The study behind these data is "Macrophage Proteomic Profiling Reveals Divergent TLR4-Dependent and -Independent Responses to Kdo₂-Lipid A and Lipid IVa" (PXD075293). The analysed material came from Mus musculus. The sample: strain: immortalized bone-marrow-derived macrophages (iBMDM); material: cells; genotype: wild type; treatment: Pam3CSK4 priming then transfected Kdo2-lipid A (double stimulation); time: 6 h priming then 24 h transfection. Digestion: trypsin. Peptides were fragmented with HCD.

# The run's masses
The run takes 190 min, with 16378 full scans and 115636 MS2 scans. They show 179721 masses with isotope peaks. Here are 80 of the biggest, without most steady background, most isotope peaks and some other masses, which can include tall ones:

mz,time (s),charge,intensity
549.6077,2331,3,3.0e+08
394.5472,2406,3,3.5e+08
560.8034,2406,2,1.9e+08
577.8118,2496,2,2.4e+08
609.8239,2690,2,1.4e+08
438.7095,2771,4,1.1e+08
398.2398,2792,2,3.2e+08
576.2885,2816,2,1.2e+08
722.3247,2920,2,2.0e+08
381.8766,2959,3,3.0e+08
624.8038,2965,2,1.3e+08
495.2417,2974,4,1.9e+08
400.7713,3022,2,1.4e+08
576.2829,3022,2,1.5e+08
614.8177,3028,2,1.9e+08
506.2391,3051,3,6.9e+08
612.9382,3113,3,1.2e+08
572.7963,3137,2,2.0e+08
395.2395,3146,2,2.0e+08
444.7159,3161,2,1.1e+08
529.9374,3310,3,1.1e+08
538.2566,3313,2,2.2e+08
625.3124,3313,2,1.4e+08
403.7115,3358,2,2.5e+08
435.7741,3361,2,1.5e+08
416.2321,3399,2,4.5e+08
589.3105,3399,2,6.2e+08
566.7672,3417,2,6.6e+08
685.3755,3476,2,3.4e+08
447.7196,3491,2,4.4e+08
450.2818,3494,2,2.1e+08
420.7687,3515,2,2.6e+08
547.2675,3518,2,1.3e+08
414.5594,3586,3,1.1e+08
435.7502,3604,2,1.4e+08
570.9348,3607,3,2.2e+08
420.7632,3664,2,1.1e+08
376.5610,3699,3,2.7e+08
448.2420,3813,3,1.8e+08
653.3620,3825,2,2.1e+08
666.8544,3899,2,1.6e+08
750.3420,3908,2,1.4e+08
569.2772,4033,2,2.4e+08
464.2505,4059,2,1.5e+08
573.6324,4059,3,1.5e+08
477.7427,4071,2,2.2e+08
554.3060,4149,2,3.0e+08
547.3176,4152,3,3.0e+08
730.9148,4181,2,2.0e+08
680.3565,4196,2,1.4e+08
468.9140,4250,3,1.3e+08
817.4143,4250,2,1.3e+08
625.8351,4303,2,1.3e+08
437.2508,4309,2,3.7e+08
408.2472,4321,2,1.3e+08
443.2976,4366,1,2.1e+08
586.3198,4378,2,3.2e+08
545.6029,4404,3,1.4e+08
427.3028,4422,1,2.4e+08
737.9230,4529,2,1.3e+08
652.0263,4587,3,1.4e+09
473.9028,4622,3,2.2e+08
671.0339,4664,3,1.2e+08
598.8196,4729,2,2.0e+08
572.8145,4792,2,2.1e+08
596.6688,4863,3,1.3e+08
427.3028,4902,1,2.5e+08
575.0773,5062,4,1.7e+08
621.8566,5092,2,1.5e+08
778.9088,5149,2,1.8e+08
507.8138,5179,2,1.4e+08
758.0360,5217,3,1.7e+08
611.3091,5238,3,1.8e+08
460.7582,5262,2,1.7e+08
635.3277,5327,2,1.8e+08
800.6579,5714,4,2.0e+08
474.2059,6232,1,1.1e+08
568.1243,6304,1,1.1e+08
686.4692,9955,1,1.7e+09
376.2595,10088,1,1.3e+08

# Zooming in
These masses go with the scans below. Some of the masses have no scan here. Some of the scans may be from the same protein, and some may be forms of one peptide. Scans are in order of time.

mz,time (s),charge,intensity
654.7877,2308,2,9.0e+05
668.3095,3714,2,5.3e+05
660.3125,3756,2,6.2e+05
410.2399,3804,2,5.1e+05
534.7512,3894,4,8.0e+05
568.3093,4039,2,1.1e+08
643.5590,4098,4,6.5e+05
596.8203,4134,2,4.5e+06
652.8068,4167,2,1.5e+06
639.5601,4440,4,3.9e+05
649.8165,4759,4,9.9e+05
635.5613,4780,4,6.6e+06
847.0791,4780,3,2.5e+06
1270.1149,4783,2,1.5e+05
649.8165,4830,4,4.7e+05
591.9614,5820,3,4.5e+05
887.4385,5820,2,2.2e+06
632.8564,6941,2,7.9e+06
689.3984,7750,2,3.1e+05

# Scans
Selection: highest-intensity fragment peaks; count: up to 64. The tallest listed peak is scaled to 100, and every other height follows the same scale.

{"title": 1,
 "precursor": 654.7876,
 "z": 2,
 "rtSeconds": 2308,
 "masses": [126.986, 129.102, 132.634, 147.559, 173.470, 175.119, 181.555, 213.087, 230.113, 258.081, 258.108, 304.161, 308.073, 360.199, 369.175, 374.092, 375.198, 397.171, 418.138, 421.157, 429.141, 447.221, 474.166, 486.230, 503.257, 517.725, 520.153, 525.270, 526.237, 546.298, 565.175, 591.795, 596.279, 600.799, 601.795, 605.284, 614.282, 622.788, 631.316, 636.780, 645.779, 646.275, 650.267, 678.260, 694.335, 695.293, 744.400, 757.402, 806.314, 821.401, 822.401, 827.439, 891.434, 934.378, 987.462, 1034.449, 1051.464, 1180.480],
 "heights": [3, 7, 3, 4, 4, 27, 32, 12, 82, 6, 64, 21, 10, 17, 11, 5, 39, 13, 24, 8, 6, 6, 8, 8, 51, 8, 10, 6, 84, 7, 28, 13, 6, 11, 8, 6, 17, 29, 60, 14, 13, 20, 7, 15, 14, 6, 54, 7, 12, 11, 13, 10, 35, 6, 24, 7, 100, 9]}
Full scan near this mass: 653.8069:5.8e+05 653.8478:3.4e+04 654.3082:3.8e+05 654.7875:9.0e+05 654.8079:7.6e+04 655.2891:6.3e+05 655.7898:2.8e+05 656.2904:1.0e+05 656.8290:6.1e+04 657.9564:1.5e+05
Assignment: (+57.02)-AEC(+57.02)M(+15.99)LQQAER 0.65 / AE(+57.02)C(+57.02)M(+15.99)LQQAER 0.05 / none of these 0.30
Peak identities, assuming the first: 175.12 y1 | 230.11 a2 | 258.11 b2 | 304.16 y2 | 308.07 internal-C(+57.02)M(+15.99) | 375.20 y3 | 418.14 b3 | 421.16 internal-C(+57.02)M(+15.99)L | 486.23 y4-NH3 | 503.26 y4 | 517.73 y8-NH3 2+ | 526.24 y8 2+ | 565.18 b4 | 622.79 precursor-CH4SO 2+ | 631.32 y5 | 645.78 precursor-H2O 2+ | 646.28 precursor-NH3 2+ | 650.27 a5 | 678.26 b5 | 744.40 y6 | 806.31 b6 | 827.44 y7-CH4SO | 891.43 y7 | 934.38 b7 | 987.46 y8-CH4SO | 1051.46 y8

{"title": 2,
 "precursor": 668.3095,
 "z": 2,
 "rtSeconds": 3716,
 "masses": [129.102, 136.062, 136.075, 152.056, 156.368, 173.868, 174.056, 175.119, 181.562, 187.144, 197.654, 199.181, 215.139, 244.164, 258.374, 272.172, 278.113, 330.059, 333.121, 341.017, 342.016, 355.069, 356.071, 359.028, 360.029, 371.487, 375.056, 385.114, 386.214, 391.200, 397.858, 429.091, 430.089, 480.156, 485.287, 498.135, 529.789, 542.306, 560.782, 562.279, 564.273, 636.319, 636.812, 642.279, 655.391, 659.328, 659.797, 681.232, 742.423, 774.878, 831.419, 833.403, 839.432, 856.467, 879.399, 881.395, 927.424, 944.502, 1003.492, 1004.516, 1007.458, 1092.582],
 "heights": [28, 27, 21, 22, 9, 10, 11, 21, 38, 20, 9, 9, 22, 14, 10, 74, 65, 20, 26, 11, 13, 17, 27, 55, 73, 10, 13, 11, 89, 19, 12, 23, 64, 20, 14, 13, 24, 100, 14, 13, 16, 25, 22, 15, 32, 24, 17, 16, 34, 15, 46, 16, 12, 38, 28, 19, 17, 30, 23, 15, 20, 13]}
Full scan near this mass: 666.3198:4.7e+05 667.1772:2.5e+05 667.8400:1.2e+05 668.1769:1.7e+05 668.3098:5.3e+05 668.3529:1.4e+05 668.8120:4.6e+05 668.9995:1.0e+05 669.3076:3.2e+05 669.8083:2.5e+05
Assignment: NW(+31.99)M(+15.99)NSLGVNPR 0.90
Peak identities: 175.12 y1 | 272.17 y2 | 333.12 b2 | 386.21 y3 | 480.16 b3 | 485.29 y4 | 542.31 y5 | 655.39 y6 | 659.80 precursor-NH3 2+ | 681.23 b5 | 742.42 y7 | 839.43 y8-NH3 | 856.47 y8 | 1003.49 y9

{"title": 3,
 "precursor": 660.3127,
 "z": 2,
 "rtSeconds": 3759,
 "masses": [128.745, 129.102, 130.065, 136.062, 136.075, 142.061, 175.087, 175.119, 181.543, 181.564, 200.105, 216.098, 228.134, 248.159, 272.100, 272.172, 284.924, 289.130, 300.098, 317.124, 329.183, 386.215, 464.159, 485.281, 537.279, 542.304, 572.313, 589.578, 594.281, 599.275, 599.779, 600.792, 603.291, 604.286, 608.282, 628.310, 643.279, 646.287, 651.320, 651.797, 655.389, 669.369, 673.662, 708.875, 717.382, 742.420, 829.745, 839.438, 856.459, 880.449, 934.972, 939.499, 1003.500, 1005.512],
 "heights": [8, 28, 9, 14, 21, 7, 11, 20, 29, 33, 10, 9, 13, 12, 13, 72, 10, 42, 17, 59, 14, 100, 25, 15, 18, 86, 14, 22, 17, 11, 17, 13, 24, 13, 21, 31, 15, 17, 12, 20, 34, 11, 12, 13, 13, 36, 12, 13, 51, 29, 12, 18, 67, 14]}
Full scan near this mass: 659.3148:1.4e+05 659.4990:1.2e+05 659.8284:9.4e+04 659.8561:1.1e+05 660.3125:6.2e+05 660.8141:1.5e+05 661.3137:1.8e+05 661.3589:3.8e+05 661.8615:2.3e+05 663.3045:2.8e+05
Relative to scan 2, this peptide measures about 15.99 Da lighter. Shared peaks include that scan's y2, y3, y4, y5, y6, y7, y8 and y9. Moved by the same mass: that scan's b2 to 317.12, b3 to 464.16.
Assignment: NW(+15.99)M(+15.99)NSLGVNPR 0.90
Peak identities: 175.12 y1 | 272.17 y2 | 289.13 a2 | 300.10 b2-NH3 | 317.12 b2 | 386.22 y3 | 464.16 b3 | 485.28 y4 | 542.30 y5 | 594.28 y10-H2O 2+ | 603.29 y10 2+ | 628.31 precursor-CH4SO 2+ | 651.80 precursor-NH3 2+ | 655.39 y6 | 742.42 y7 | 839.44 y8-NH3 | 856.46 y8 | 939.50 y9-CH4SO | 1003.50 y9

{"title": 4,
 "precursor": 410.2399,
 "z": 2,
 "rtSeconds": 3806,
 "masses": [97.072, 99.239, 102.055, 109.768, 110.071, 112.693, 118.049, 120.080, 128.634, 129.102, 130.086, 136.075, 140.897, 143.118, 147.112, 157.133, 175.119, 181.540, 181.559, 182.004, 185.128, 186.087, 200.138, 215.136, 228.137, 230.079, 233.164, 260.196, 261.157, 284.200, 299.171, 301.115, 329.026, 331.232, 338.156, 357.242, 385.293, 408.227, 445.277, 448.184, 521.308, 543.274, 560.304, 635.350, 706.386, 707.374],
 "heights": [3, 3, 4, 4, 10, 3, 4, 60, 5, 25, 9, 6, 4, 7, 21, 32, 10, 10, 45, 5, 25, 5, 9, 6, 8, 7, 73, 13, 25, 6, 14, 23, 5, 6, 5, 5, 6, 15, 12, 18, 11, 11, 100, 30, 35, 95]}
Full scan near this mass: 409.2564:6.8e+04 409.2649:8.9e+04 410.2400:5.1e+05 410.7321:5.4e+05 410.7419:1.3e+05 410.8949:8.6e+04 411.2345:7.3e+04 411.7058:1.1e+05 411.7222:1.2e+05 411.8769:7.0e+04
Assignment: IANLFNK 0.99
Peak identities: 120.08 imm. F | 129.10 y1-H2O | 130.09 y1-NH3 | 147.11 y1 | 157.13 a2 | 185.13 b2 | 261.16 y2 | 299.17 b3 | 408.23 y3 | 521.31 y4 | 635.35 y5 | 706.39 y6

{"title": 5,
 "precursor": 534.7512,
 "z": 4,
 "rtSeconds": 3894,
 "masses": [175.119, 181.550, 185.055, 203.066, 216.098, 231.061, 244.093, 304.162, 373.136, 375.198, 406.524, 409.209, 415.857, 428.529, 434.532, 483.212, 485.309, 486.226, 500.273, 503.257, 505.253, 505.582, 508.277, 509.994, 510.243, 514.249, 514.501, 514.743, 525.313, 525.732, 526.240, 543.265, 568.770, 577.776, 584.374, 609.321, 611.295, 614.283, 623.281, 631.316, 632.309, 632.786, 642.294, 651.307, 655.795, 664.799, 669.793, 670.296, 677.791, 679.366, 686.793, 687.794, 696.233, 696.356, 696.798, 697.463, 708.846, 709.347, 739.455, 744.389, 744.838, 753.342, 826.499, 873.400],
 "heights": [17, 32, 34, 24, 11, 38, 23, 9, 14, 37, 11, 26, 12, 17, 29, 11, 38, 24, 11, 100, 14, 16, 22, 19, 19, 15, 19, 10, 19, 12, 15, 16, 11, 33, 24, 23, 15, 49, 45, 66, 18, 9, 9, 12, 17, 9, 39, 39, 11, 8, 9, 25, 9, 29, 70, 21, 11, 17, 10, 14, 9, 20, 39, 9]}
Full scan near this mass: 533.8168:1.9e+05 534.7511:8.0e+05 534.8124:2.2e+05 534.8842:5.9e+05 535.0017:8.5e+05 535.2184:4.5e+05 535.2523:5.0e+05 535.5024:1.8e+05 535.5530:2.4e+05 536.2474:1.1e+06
Assignment: EKDDIQRAEC(+57.02)M(+15.99)LQQAER 0.99
Peak identities: 175.12 y1 | 304.16 y2 | 375.20 y3 | 415.86 b10 3+ | 486.23 y4-NH3 | 503.26 y4 | 526.24 y8 2+ | 543.27 b9 2+ | 614.28 y5-NH3 | 623.28 b10 2+ | 631.32 y5 | 687.79 b11-H2O 2+ | 696.80 b11 2+ | 753.34 b12 2+ | 873.40 y14-H2O 2+

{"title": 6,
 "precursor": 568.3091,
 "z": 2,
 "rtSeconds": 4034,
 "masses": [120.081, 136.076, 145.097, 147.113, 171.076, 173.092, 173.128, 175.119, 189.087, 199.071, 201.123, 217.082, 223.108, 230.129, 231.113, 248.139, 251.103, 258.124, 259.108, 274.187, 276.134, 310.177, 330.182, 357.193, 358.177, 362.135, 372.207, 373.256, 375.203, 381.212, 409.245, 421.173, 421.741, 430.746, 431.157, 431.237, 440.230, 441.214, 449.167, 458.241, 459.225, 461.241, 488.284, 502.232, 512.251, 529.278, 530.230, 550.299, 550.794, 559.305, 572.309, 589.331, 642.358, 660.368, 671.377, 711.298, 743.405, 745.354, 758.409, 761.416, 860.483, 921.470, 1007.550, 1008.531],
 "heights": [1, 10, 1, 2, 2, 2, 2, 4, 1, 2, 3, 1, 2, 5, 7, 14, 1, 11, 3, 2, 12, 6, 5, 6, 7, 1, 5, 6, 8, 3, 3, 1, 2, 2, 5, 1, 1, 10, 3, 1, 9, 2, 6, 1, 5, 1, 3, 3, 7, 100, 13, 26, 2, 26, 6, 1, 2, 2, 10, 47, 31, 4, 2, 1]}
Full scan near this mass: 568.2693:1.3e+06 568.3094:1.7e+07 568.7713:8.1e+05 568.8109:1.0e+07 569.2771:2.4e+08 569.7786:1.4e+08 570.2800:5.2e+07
Assignment: QFVTATDVVR 0.99
Peak identities: 120.08 imm. F | 145.10 internal-TA-CO | 173.09 internal-TA | 173.13 internal-VT-CO | 175.12 y1 | 189.09 internal-TD-CO | 199.07 internal-TD-H2O | 201.12 internal-VT | 217.08 internal-TD | 248.14 a2 | 258.12 b2-H2O | 259.11 b2-NH3 | 274.19 y2 | 276.13 b2 | 357.19 b3-H2O | 358.18 b3-NH3 | 372.21 y7-H2O 2+ | 373.26 y3 | 375.20 b3 | 381.21 y7 2+ | 421.74 y8-H2O 2+ | 430.75 y8 2+ | 458.24 b4-H2O | 459.23 b4-NH3 | 488.28 y4 | 529.28 b5-H2O | 559.31 precursor-H2O 2+ | 572.31 y5-NH3 | 589.33 y5 | 642.36 y6-H2O | 660.37 y6 | 743.41 y7-H2O | 745.35 b7-H2O | 761.42 y7 | 860.48 y8 | 1007.55 y9

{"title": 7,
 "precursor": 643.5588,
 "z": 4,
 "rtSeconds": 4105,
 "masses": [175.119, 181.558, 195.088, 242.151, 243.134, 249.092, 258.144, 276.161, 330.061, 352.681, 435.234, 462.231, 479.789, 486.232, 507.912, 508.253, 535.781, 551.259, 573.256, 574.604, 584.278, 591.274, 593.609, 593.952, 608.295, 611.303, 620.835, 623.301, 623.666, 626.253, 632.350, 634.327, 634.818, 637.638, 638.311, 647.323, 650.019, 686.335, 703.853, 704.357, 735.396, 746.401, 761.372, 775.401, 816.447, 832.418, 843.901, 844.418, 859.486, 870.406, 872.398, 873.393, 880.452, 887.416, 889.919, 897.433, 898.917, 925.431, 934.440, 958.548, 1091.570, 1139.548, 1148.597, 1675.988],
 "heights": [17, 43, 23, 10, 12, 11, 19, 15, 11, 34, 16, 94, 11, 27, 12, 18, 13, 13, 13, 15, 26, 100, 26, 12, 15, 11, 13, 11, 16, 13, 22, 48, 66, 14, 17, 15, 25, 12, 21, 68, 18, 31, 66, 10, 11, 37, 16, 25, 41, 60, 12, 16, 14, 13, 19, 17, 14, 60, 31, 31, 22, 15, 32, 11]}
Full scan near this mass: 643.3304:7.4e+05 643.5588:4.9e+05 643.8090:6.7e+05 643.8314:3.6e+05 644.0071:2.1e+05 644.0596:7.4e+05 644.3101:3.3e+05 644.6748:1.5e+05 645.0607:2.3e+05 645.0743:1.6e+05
Assignment: YPALHKPENQDIDW(+31.99)GALEGETR 0.40 / none of these 0.60
Peak identities: 175.12 y1 | 242.15 internal-GAL | 243.13 internal-LE | 352.68 y6 2+ | 462.23 y4 | 507.91 b13 3+ | 573.26 y5-H2O | 591.27 y5 | 623.30 b16 3+ | 638.31 b11-H2O 2+ | 647.32 b11 2+ | 703.85 b12 2+ | 704.36 y6 | 761.37 b13 2+ | 775.40 y7 | 832.42 y8 | 870.41 b14 2+ | 889.92 b15-H2O 2+ | 898.92 b15 2+ | 925.43 b16-H2O 2+ | 934.44 b16 2+

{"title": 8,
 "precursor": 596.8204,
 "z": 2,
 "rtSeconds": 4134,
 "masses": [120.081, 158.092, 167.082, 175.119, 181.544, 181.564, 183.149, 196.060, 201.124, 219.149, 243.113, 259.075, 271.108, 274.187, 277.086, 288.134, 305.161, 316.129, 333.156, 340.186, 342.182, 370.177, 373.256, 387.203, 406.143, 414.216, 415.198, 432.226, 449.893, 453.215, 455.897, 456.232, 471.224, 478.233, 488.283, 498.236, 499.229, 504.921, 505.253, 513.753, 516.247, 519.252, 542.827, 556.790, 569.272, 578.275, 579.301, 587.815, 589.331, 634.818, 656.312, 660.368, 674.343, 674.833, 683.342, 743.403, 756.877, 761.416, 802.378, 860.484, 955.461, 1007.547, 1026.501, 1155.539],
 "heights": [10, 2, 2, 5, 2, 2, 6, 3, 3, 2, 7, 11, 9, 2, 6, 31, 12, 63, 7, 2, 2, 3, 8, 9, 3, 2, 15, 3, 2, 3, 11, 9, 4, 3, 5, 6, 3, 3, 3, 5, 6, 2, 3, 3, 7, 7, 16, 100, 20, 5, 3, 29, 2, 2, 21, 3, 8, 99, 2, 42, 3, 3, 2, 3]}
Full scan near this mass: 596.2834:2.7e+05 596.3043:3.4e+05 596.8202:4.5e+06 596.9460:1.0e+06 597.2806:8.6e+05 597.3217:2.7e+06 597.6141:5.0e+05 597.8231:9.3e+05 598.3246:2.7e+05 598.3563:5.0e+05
Assignment: (+57.02)-QFVTATDVVR 0.45 / none of these 0.55
Peak identities: 120.08 imm. F | 158.09 a1 | 175.12 y1 | 201.12 internal-VT | 274.19 y2 | 305.16 a2 | 316.13 b2-NH3 | 333.16 b2 | 373.26 y3 | 414.22 b3-H2O | 415.20 b3-NH3 | 432.23 b3 | 488.28 y4 | 516.25 b4-NH3 | 587.82 precursor-H2O 2+ | 589.33 y5 | 660.37 y6 | 743.40 y7-H2O | 761.42 y7 | 802.38 b7-H2O | 860.48 y8 | 1007.55 y9

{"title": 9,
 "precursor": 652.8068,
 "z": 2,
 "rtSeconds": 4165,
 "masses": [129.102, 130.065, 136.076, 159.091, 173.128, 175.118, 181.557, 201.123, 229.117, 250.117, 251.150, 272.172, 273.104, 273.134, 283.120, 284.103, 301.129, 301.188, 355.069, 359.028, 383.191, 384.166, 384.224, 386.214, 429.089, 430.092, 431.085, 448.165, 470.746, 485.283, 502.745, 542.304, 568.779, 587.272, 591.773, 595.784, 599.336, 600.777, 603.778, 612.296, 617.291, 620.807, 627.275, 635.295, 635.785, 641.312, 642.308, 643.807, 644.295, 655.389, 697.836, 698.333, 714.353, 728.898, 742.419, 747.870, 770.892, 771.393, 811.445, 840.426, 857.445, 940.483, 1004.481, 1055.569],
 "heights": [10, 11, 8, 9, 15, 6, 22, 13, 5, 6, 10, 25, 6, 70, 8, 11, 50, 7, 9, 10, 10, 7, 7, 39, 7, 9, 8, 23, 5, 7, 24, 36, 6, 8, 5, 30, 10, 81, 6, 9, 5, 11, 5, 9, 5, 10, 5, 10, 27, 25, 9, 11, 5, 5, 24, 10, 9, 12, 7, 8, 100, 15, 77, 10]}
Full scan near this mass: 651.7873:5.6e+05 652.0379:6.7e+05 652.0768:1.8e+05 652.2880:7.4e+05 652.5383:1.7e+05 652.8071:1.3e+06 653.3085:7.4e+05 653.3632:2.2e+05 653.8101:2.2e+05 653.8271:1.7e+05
Against scan 3, the neutral mass is about 15.01 Da lighter. The peaks in common include scan 3's y1, y2, y3, y4, y5, y6 and y7. Moved by the same mass, divided by the ion's charge: that scan's y10 2+ to 595.78.
Assignment: NWM(+15.99)N(+0.98)SLGVNPR 0.99
Peak identities: 159.09 imm. W | 173.13 internal-SL-CO | 175.12 y1 | 201.12 internal-SL | 272.17 y2 | 273.13 a2 | 283.12 b2-H2O | 284.10 b2-NH3 | 301.13 b2 | 384.17 b3-CH4SO | 384.22 internal-LGVN | 386.21 y3 | 448.17 b3 | 470.75 y9-CH4SO 2+ | 485.28 y4 | 502.75 y9 2+ | 542.30 y5 | 587.27 y10-NH3 2+ | 595.78 y10 2+ | 620.81 precursor-CH4SO 2+ | 643.81 precursor-H2O 2+ | 644.30 precursor-NH3 2+ | 655.39 y6 | 742.42 y7 | 840.43 y8-NH3 | 857.45 y8 | 940.48 y9-CH4SO | 1004.48 y9

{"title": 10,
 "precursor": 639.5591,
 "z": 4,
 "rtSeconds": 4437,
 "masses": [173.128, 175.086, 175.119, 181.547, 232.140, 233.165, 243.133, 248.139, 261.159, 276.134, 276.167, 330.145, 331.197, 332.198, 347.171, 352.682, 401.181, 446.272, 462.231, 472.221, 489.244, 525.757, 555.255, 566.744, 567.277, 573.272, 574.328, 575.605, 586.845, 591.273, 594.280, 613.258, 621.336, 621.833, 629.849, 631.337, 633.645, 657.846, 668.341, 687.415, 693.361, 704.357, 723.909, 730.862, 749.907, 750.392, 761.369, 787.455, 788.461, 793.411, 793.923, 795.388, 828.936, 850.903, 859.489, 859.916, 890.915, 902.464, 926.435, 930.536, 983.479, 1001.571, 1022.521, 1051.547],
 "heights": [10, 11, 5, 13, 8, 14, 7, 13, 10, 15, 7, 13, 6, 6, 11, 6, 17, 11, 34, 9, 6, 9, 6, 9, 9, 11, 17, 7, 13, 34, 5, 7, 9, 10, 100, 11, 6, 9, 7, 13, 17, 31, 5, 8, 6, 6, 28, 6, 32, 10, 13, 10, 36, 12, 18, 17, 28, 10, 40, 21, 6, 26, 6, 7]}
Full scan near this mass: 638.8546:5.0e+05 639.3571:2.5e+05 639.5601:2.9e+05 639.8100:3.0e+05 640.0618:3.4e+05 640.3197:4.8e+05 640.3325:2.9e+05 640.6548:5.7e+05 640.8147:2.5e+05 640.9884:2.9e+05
Assignment: YPALHKPENQDIDW(+15.99)GALEGETR 0.35 / none of these 0.65
Peak identities: 175.12 y1 | 276.17 y2 | 352.68 y6 2+ | 462.23 y4 | 566.74 y10-NH3 2+ | 591.27 y5 | 594.28 b15 3+ | 704.36 y6 | 761.37 b13 2+ | 890.92 b15 2+ | 926.44 b16 2+

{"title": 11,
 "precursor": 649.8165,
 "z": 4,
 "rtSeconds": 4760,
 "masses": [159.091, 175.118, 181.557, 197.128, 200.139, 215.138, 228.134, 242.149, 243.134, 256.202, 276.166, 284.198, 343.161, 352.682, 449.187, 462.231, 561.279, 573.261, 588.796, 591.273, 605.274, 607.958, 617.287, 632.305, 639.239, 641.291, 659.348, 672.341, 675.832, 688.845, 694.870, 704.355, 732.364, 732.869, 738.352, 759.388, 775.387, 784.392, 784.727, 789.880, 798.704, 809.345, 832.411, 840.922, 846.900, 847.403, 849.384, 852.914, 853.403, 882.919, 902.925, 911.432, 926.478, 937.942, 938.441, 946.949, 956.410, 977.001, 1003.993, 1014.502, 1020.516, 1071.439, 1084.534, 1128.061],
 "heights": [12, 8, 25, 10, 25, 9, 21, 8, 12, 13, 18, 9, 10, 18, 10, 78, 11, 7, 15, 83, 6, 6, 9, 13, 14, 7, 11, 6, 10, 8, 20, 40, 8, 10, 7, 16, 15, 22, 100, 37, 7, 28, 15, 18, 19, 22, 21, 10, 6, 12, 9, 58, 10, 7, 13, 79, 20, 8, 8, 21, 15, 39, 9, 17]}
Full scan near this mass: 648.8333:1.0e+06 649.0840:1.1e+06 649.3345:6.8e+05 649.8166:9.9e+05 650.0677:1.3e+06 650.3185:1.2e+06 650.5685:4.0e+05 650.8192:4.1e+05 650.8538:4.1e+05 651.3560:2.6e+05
Assignment: (+57.02)-YPALHKPENQDIDWGALEGETR 0.20 / YPALHK(+57.02)PENQDIDWGALEGETR 0.05 / YPALH(+57.02)KPENQDIDWGALEGETR 0.05 / none of these 0.70
Peak identities, assuming the first: 159.09 imm. W | 175.12 y1 | 215.14 internal-LE-CO | 242.15 internal-GAL | 243.13 internal-LE | 276.17 y2 | 352.68 y6 2+ | 462.23 y4 | 573.26 y5-H2O | 591.27 y5 | 607.96 b15 3+ | 675.83 b11 2+ | 704.36 y6 | 732.36 b12 2+ | 732.87 b12 2+ 13C | 775.39 y7 | 789.88 b13 2+ | 832.41 y8 | 882.92 b14 2+ | 902.93 b15-NH3 2+ | 911.43 b15 2+ | 937.94 b16-H2O 2+ | 938.44 b16-NH3 2+ | 946.95 b16 2+

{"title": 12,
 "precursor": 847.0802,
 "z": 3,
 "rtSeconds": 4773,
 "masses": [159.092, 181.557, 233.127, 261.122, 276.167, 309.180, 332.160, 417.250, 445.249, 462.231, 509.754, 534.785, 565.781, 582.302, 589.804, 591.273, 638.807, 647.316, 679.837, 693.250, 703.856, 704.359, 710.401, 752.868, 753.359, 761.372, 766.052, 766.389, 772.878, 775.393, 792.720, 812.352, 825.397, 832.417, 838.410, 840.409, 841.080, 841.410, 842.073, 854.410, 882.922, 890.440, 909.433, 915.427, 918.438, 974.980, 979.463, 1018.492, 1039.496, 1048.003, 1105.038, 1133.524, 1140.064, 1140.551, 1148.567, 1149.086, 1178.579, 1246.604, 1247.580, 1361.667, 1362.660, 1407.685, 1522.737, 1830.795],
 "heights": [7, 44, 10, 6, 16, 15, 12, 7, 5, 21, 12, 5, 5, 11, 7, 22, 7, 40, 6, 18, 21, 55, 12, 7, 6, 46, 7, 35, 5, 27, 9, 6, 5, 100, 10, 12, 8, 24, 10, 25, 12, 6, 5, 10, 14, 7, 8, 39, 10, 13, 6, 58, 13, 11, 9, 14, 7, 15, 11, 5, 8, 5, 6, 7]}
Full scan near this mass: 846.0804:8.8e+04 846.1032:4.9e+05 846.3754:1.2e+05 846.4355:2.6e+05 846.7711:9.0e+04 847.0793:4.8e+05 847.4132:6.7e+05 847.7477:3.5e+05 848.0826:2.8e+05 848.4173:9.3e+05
Assignment: YPALHKPENQDIDWGALEGETR 0.99
Peak identities: 159.09 imm. W | 233.13 a2 | 261.12 b2 | 276.17 y2 | 332.16 b3 | 417.25 a4 | 445.25 b4 | 462.23 y4 | 509.75 y9 2+ | 582.30 b5 | 589.80 b10 2+ | 591.27 y5 | 638.81 b11-NH3 2+ | 647.32 b11 2+ | 703.86 b12 2+ | 704.36 y6 | 710.40 b6 | 752.87 b13-NH3 2+ | 761.37 b13 2+ | 775.39 y7 | 792.72 y21 3+ | 832.42 y8 | 841.08 precursor-H2O 3+ | 841.41 precursor-NH3 3+ | 854.41 b14 2+ | 882.92 b15 2+ | 909.43 b16-H2O 2+ | 915.43 y16 2+ | 918.44 b16 2+ | 974.98 b17 2+ | 979.46 y17 2+ | 1018.49 y9 | 1039.50 b18 2+ | 1048.00 y18 2+ | 1133.52 y10 | 1140.06 y20 2+ | 1178.58 b10 | 1246.60 y11

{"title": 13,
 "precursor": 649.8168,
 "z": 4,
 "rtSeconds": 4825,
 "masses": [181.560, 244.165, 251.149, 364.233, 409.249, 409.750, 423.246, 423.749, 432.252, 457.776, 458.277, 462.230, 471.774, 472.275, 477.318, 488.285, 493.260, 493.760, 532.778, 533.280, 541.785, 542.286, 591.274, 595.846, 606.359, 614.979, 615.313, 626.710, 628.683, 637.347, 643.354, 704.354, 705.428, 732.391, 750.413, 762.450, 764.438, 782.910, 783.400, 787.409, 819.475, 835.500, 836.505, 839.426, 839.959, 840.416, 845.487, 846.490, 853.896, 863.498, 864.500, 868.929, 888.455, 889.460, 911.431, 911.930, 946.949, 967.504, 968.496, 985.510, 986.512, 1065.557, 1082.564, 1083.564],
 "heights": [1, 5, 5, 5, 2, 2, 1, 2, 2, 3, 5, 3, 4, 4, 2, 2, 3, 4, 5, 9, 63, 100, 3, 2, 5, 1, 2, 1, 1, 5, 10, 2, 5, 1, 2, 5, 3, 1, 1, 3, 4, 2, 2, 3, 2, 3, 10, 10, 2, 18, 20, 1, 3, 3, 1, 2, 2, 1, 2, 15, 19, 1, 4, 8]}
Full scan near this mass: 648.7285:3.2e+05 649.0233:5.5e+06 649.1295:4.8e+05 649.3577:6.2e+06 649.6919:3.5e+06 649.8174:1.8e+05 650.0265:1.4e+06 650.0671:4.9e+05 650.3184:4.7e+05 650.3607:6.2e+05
Assignment: unknown

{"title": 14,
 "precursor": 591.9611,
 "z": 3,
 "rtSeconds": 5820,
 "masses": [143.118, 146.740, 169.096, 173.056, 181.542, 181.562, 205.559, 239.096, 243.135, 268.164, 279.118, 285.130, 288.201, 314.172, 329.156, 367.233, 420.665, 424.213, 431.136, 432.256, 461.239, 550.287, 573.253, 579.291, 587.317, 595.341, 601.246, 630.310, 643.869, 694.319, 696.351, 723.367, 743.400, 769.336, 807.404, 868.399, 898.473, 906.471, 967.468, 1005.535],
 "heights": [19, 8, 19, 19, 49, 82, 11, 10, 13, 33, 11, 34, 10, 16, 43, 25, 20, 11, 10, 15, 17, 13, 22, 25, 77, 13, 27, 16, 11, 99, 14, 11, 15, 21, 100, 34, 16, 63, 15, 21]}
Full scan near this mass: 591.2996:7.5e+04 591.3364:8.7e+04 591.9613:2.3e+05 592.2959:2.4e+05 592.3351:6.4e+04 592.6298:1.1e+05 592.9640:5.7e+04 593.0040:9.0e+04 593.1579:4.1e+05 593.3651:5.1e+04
Assignment: GDEEGIPAVVIDM(+15.99)SGLR 0.99
Peak identities: 169.10 internal-PA | 173.06 b2 | 268.16 internal-GIP | 288.20 y2 | 367.23 internal-PAVV | 431.14 b4 | 432.26 y4 | 573.25 a6 | 579.29 y5 | 587.32 y11 2+ | 595.34 internal-PAVVID | 601.25 b6 | 694.32 y6 | 743.40 y7-CH4SO | 769.34 b8 | 807.40 y7 | 868.40 b9 | 906.47 y8 | 967.47 b10 | 1005.54 y9

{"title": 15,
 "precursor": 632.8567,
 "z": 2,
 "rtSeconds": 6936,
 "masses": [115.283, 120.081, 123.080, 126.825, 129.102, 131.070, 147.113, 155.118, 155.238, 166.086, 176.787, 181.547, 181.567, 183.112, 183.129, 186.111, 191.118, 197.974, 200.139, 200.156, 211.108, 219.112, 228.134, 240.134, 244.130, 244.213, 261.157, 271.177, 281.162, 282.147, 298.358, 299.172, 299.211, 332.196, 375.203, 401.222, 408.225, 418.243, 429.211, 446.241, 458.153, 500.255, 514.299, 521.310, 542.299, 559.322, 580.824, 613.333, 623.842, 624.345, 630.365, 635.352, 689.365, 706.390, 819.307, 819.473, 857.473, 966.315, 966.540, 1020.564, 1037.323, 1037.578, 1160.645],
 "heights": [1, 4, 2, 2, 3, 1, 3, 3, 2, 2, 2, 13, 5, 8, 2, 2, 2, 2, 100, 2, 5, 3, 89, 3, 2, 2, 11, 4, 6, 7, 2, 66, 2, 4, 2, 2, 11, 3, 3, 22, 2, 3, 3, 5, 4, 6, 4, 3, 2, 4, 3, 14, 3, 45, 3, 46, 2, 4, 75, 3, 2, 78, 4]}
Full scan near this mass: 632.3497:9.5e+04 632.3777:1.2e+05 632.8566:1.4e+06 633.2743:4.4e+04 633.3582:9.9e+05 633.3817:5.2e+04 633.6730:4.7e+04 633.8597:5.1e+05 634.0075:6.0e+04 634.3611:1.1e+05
Relative to scan 4, this peptide measures about 445.23 Da heavier. Shared peaks include that scan's y1, y2, y3, y4, y5 and y6. Moved by the same mass: scan 4's b2 to 630.37 (b6 here).
Assignment: NLAFIANLFNK 0.99
Peak identities: 120.08 imm. F | 129.10 y1-H2O | 147.11 y1 | 191.12 internal-AF-CO | 200.14 a2 | 211.11 b2-NH3 | 219.11 internal-AF | 228.13 b2 | 244.13 y2-NH3 | 261.16 y2 | 271.18 a3 | 281.16 b3-H2O | 282.15 b3-NH3 | 299.17 b3 | 332.20 internal-LAF | 375.20 internal-NLF | 408.23 y3 | 418.24 a4 | 429.21 b4-NH3 | 446.24 b4 | 521.31 y4 | 542.30 b5-NH3 | 559.32 b5 | 613.33 b6-NH3 | 624.35 precursor-NH3 2+ | 630.37 b6 | 635.35 y5 | 689.37 y6-NH3 | 706.39 y6 | 819.47 y7 | 966.54 y8 | 1037.58 y9

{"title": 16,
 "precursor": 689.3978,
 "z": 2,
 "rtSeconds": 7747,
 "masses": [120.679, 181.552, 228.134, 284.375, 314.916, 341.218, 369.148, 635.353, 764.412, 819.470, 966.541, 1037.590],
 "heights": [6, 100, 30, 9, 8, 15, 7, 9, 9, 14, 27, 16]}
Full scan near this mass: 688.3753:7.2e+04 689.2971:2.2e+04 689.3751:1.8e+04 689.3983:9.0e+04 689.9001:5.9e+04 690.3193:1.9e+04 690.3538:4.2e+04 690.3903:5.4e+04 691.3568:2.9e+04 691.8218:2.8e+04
Against scan 15, this peptide measures about 113.08 Da heavier. The peaks in common include that scan's y5, y7, y8 and y9. Moved by the same mass: that scan's b2 to 341.22 (b3 here).
Assignment: LNLAFIANLFNK 0.90
Peak identities: 228.13 b2 | 341.22 b3 | 635.35 y5 | 819.47 y7 | 966.54 y8 | 1037.59 y9

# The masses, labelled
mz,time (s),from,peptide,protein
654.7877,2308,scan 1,(+57.02)-AEC(+57.02)M(+15.99)LQQAER (uncertain),"Lcp1, if the peptide is right"
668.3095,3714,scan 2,NW(+31.99)M(+15.99)NSLGVNPR,Lcp1
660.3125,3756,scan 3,NW(+15.99)M(+15.99)NSLGVNPR,Lcp1
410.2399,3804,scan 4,IANLFNK,Lcp1
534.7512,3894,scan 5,EKDDIQRAEC(+57.02)M(+15.99)LQQAER,Lcp1
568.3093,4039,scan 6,QFVTATDVVR,Lcp1
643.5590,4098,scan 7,YPALHKPENQDIDW(+31.99)GALEGETR (only a guess),"Lcp1, if the peptide is right"
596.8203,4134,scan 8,(+57.02)-QFVTATDVVR (only a guess),"Lcp1, if the peptide is right"
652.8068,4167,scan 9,NWM(+15.99)N(+0.98)SLGVNPR,Lcp1
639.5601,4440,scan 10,YPALHKPENQDIDW(+15.99)GALEGETR (only a guess),"Lcp1, if the peptide is right"
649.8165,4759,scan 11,(+57.02)-YPALHKPENQDIDWGALEGETR (only a guess),"Lcp1, if the peptide is right"
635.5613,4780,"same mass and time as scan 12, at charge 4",YPALHKPENQDIDWGALEGETR,Lcp1
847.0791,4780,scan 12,YPALHKPENQDIDWGALEGETR,Lcp1
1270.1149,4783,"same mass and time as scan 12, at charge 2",YPALHKPENQDIDWGALEGETR,Lcp1
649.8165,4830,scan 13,unknown,-
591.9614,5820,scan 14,GDEEGIPAVVIDM(+15.99)SGLR,Lcp1
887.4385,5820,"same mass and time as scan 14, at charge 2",GDEEGIPAVVIDM(+15.99)SGLR,Lcp1
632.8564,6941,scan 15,NLAFIANLFNK,Lcp1
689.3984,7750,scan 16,LNLAFIANLFNK,Lcp1

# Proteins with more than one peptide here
- Scans 2, 3, 4, 5, 6, 9, 12, 14, 15 and 16: 8 peptides of Plastin-2 (Lcp1, Q61233). These scans cover residues 310-343, 348-357, 362-395 and 402-412 of its 627 residues. Scans 1, 7, 8, 10 and 11 may belong here too.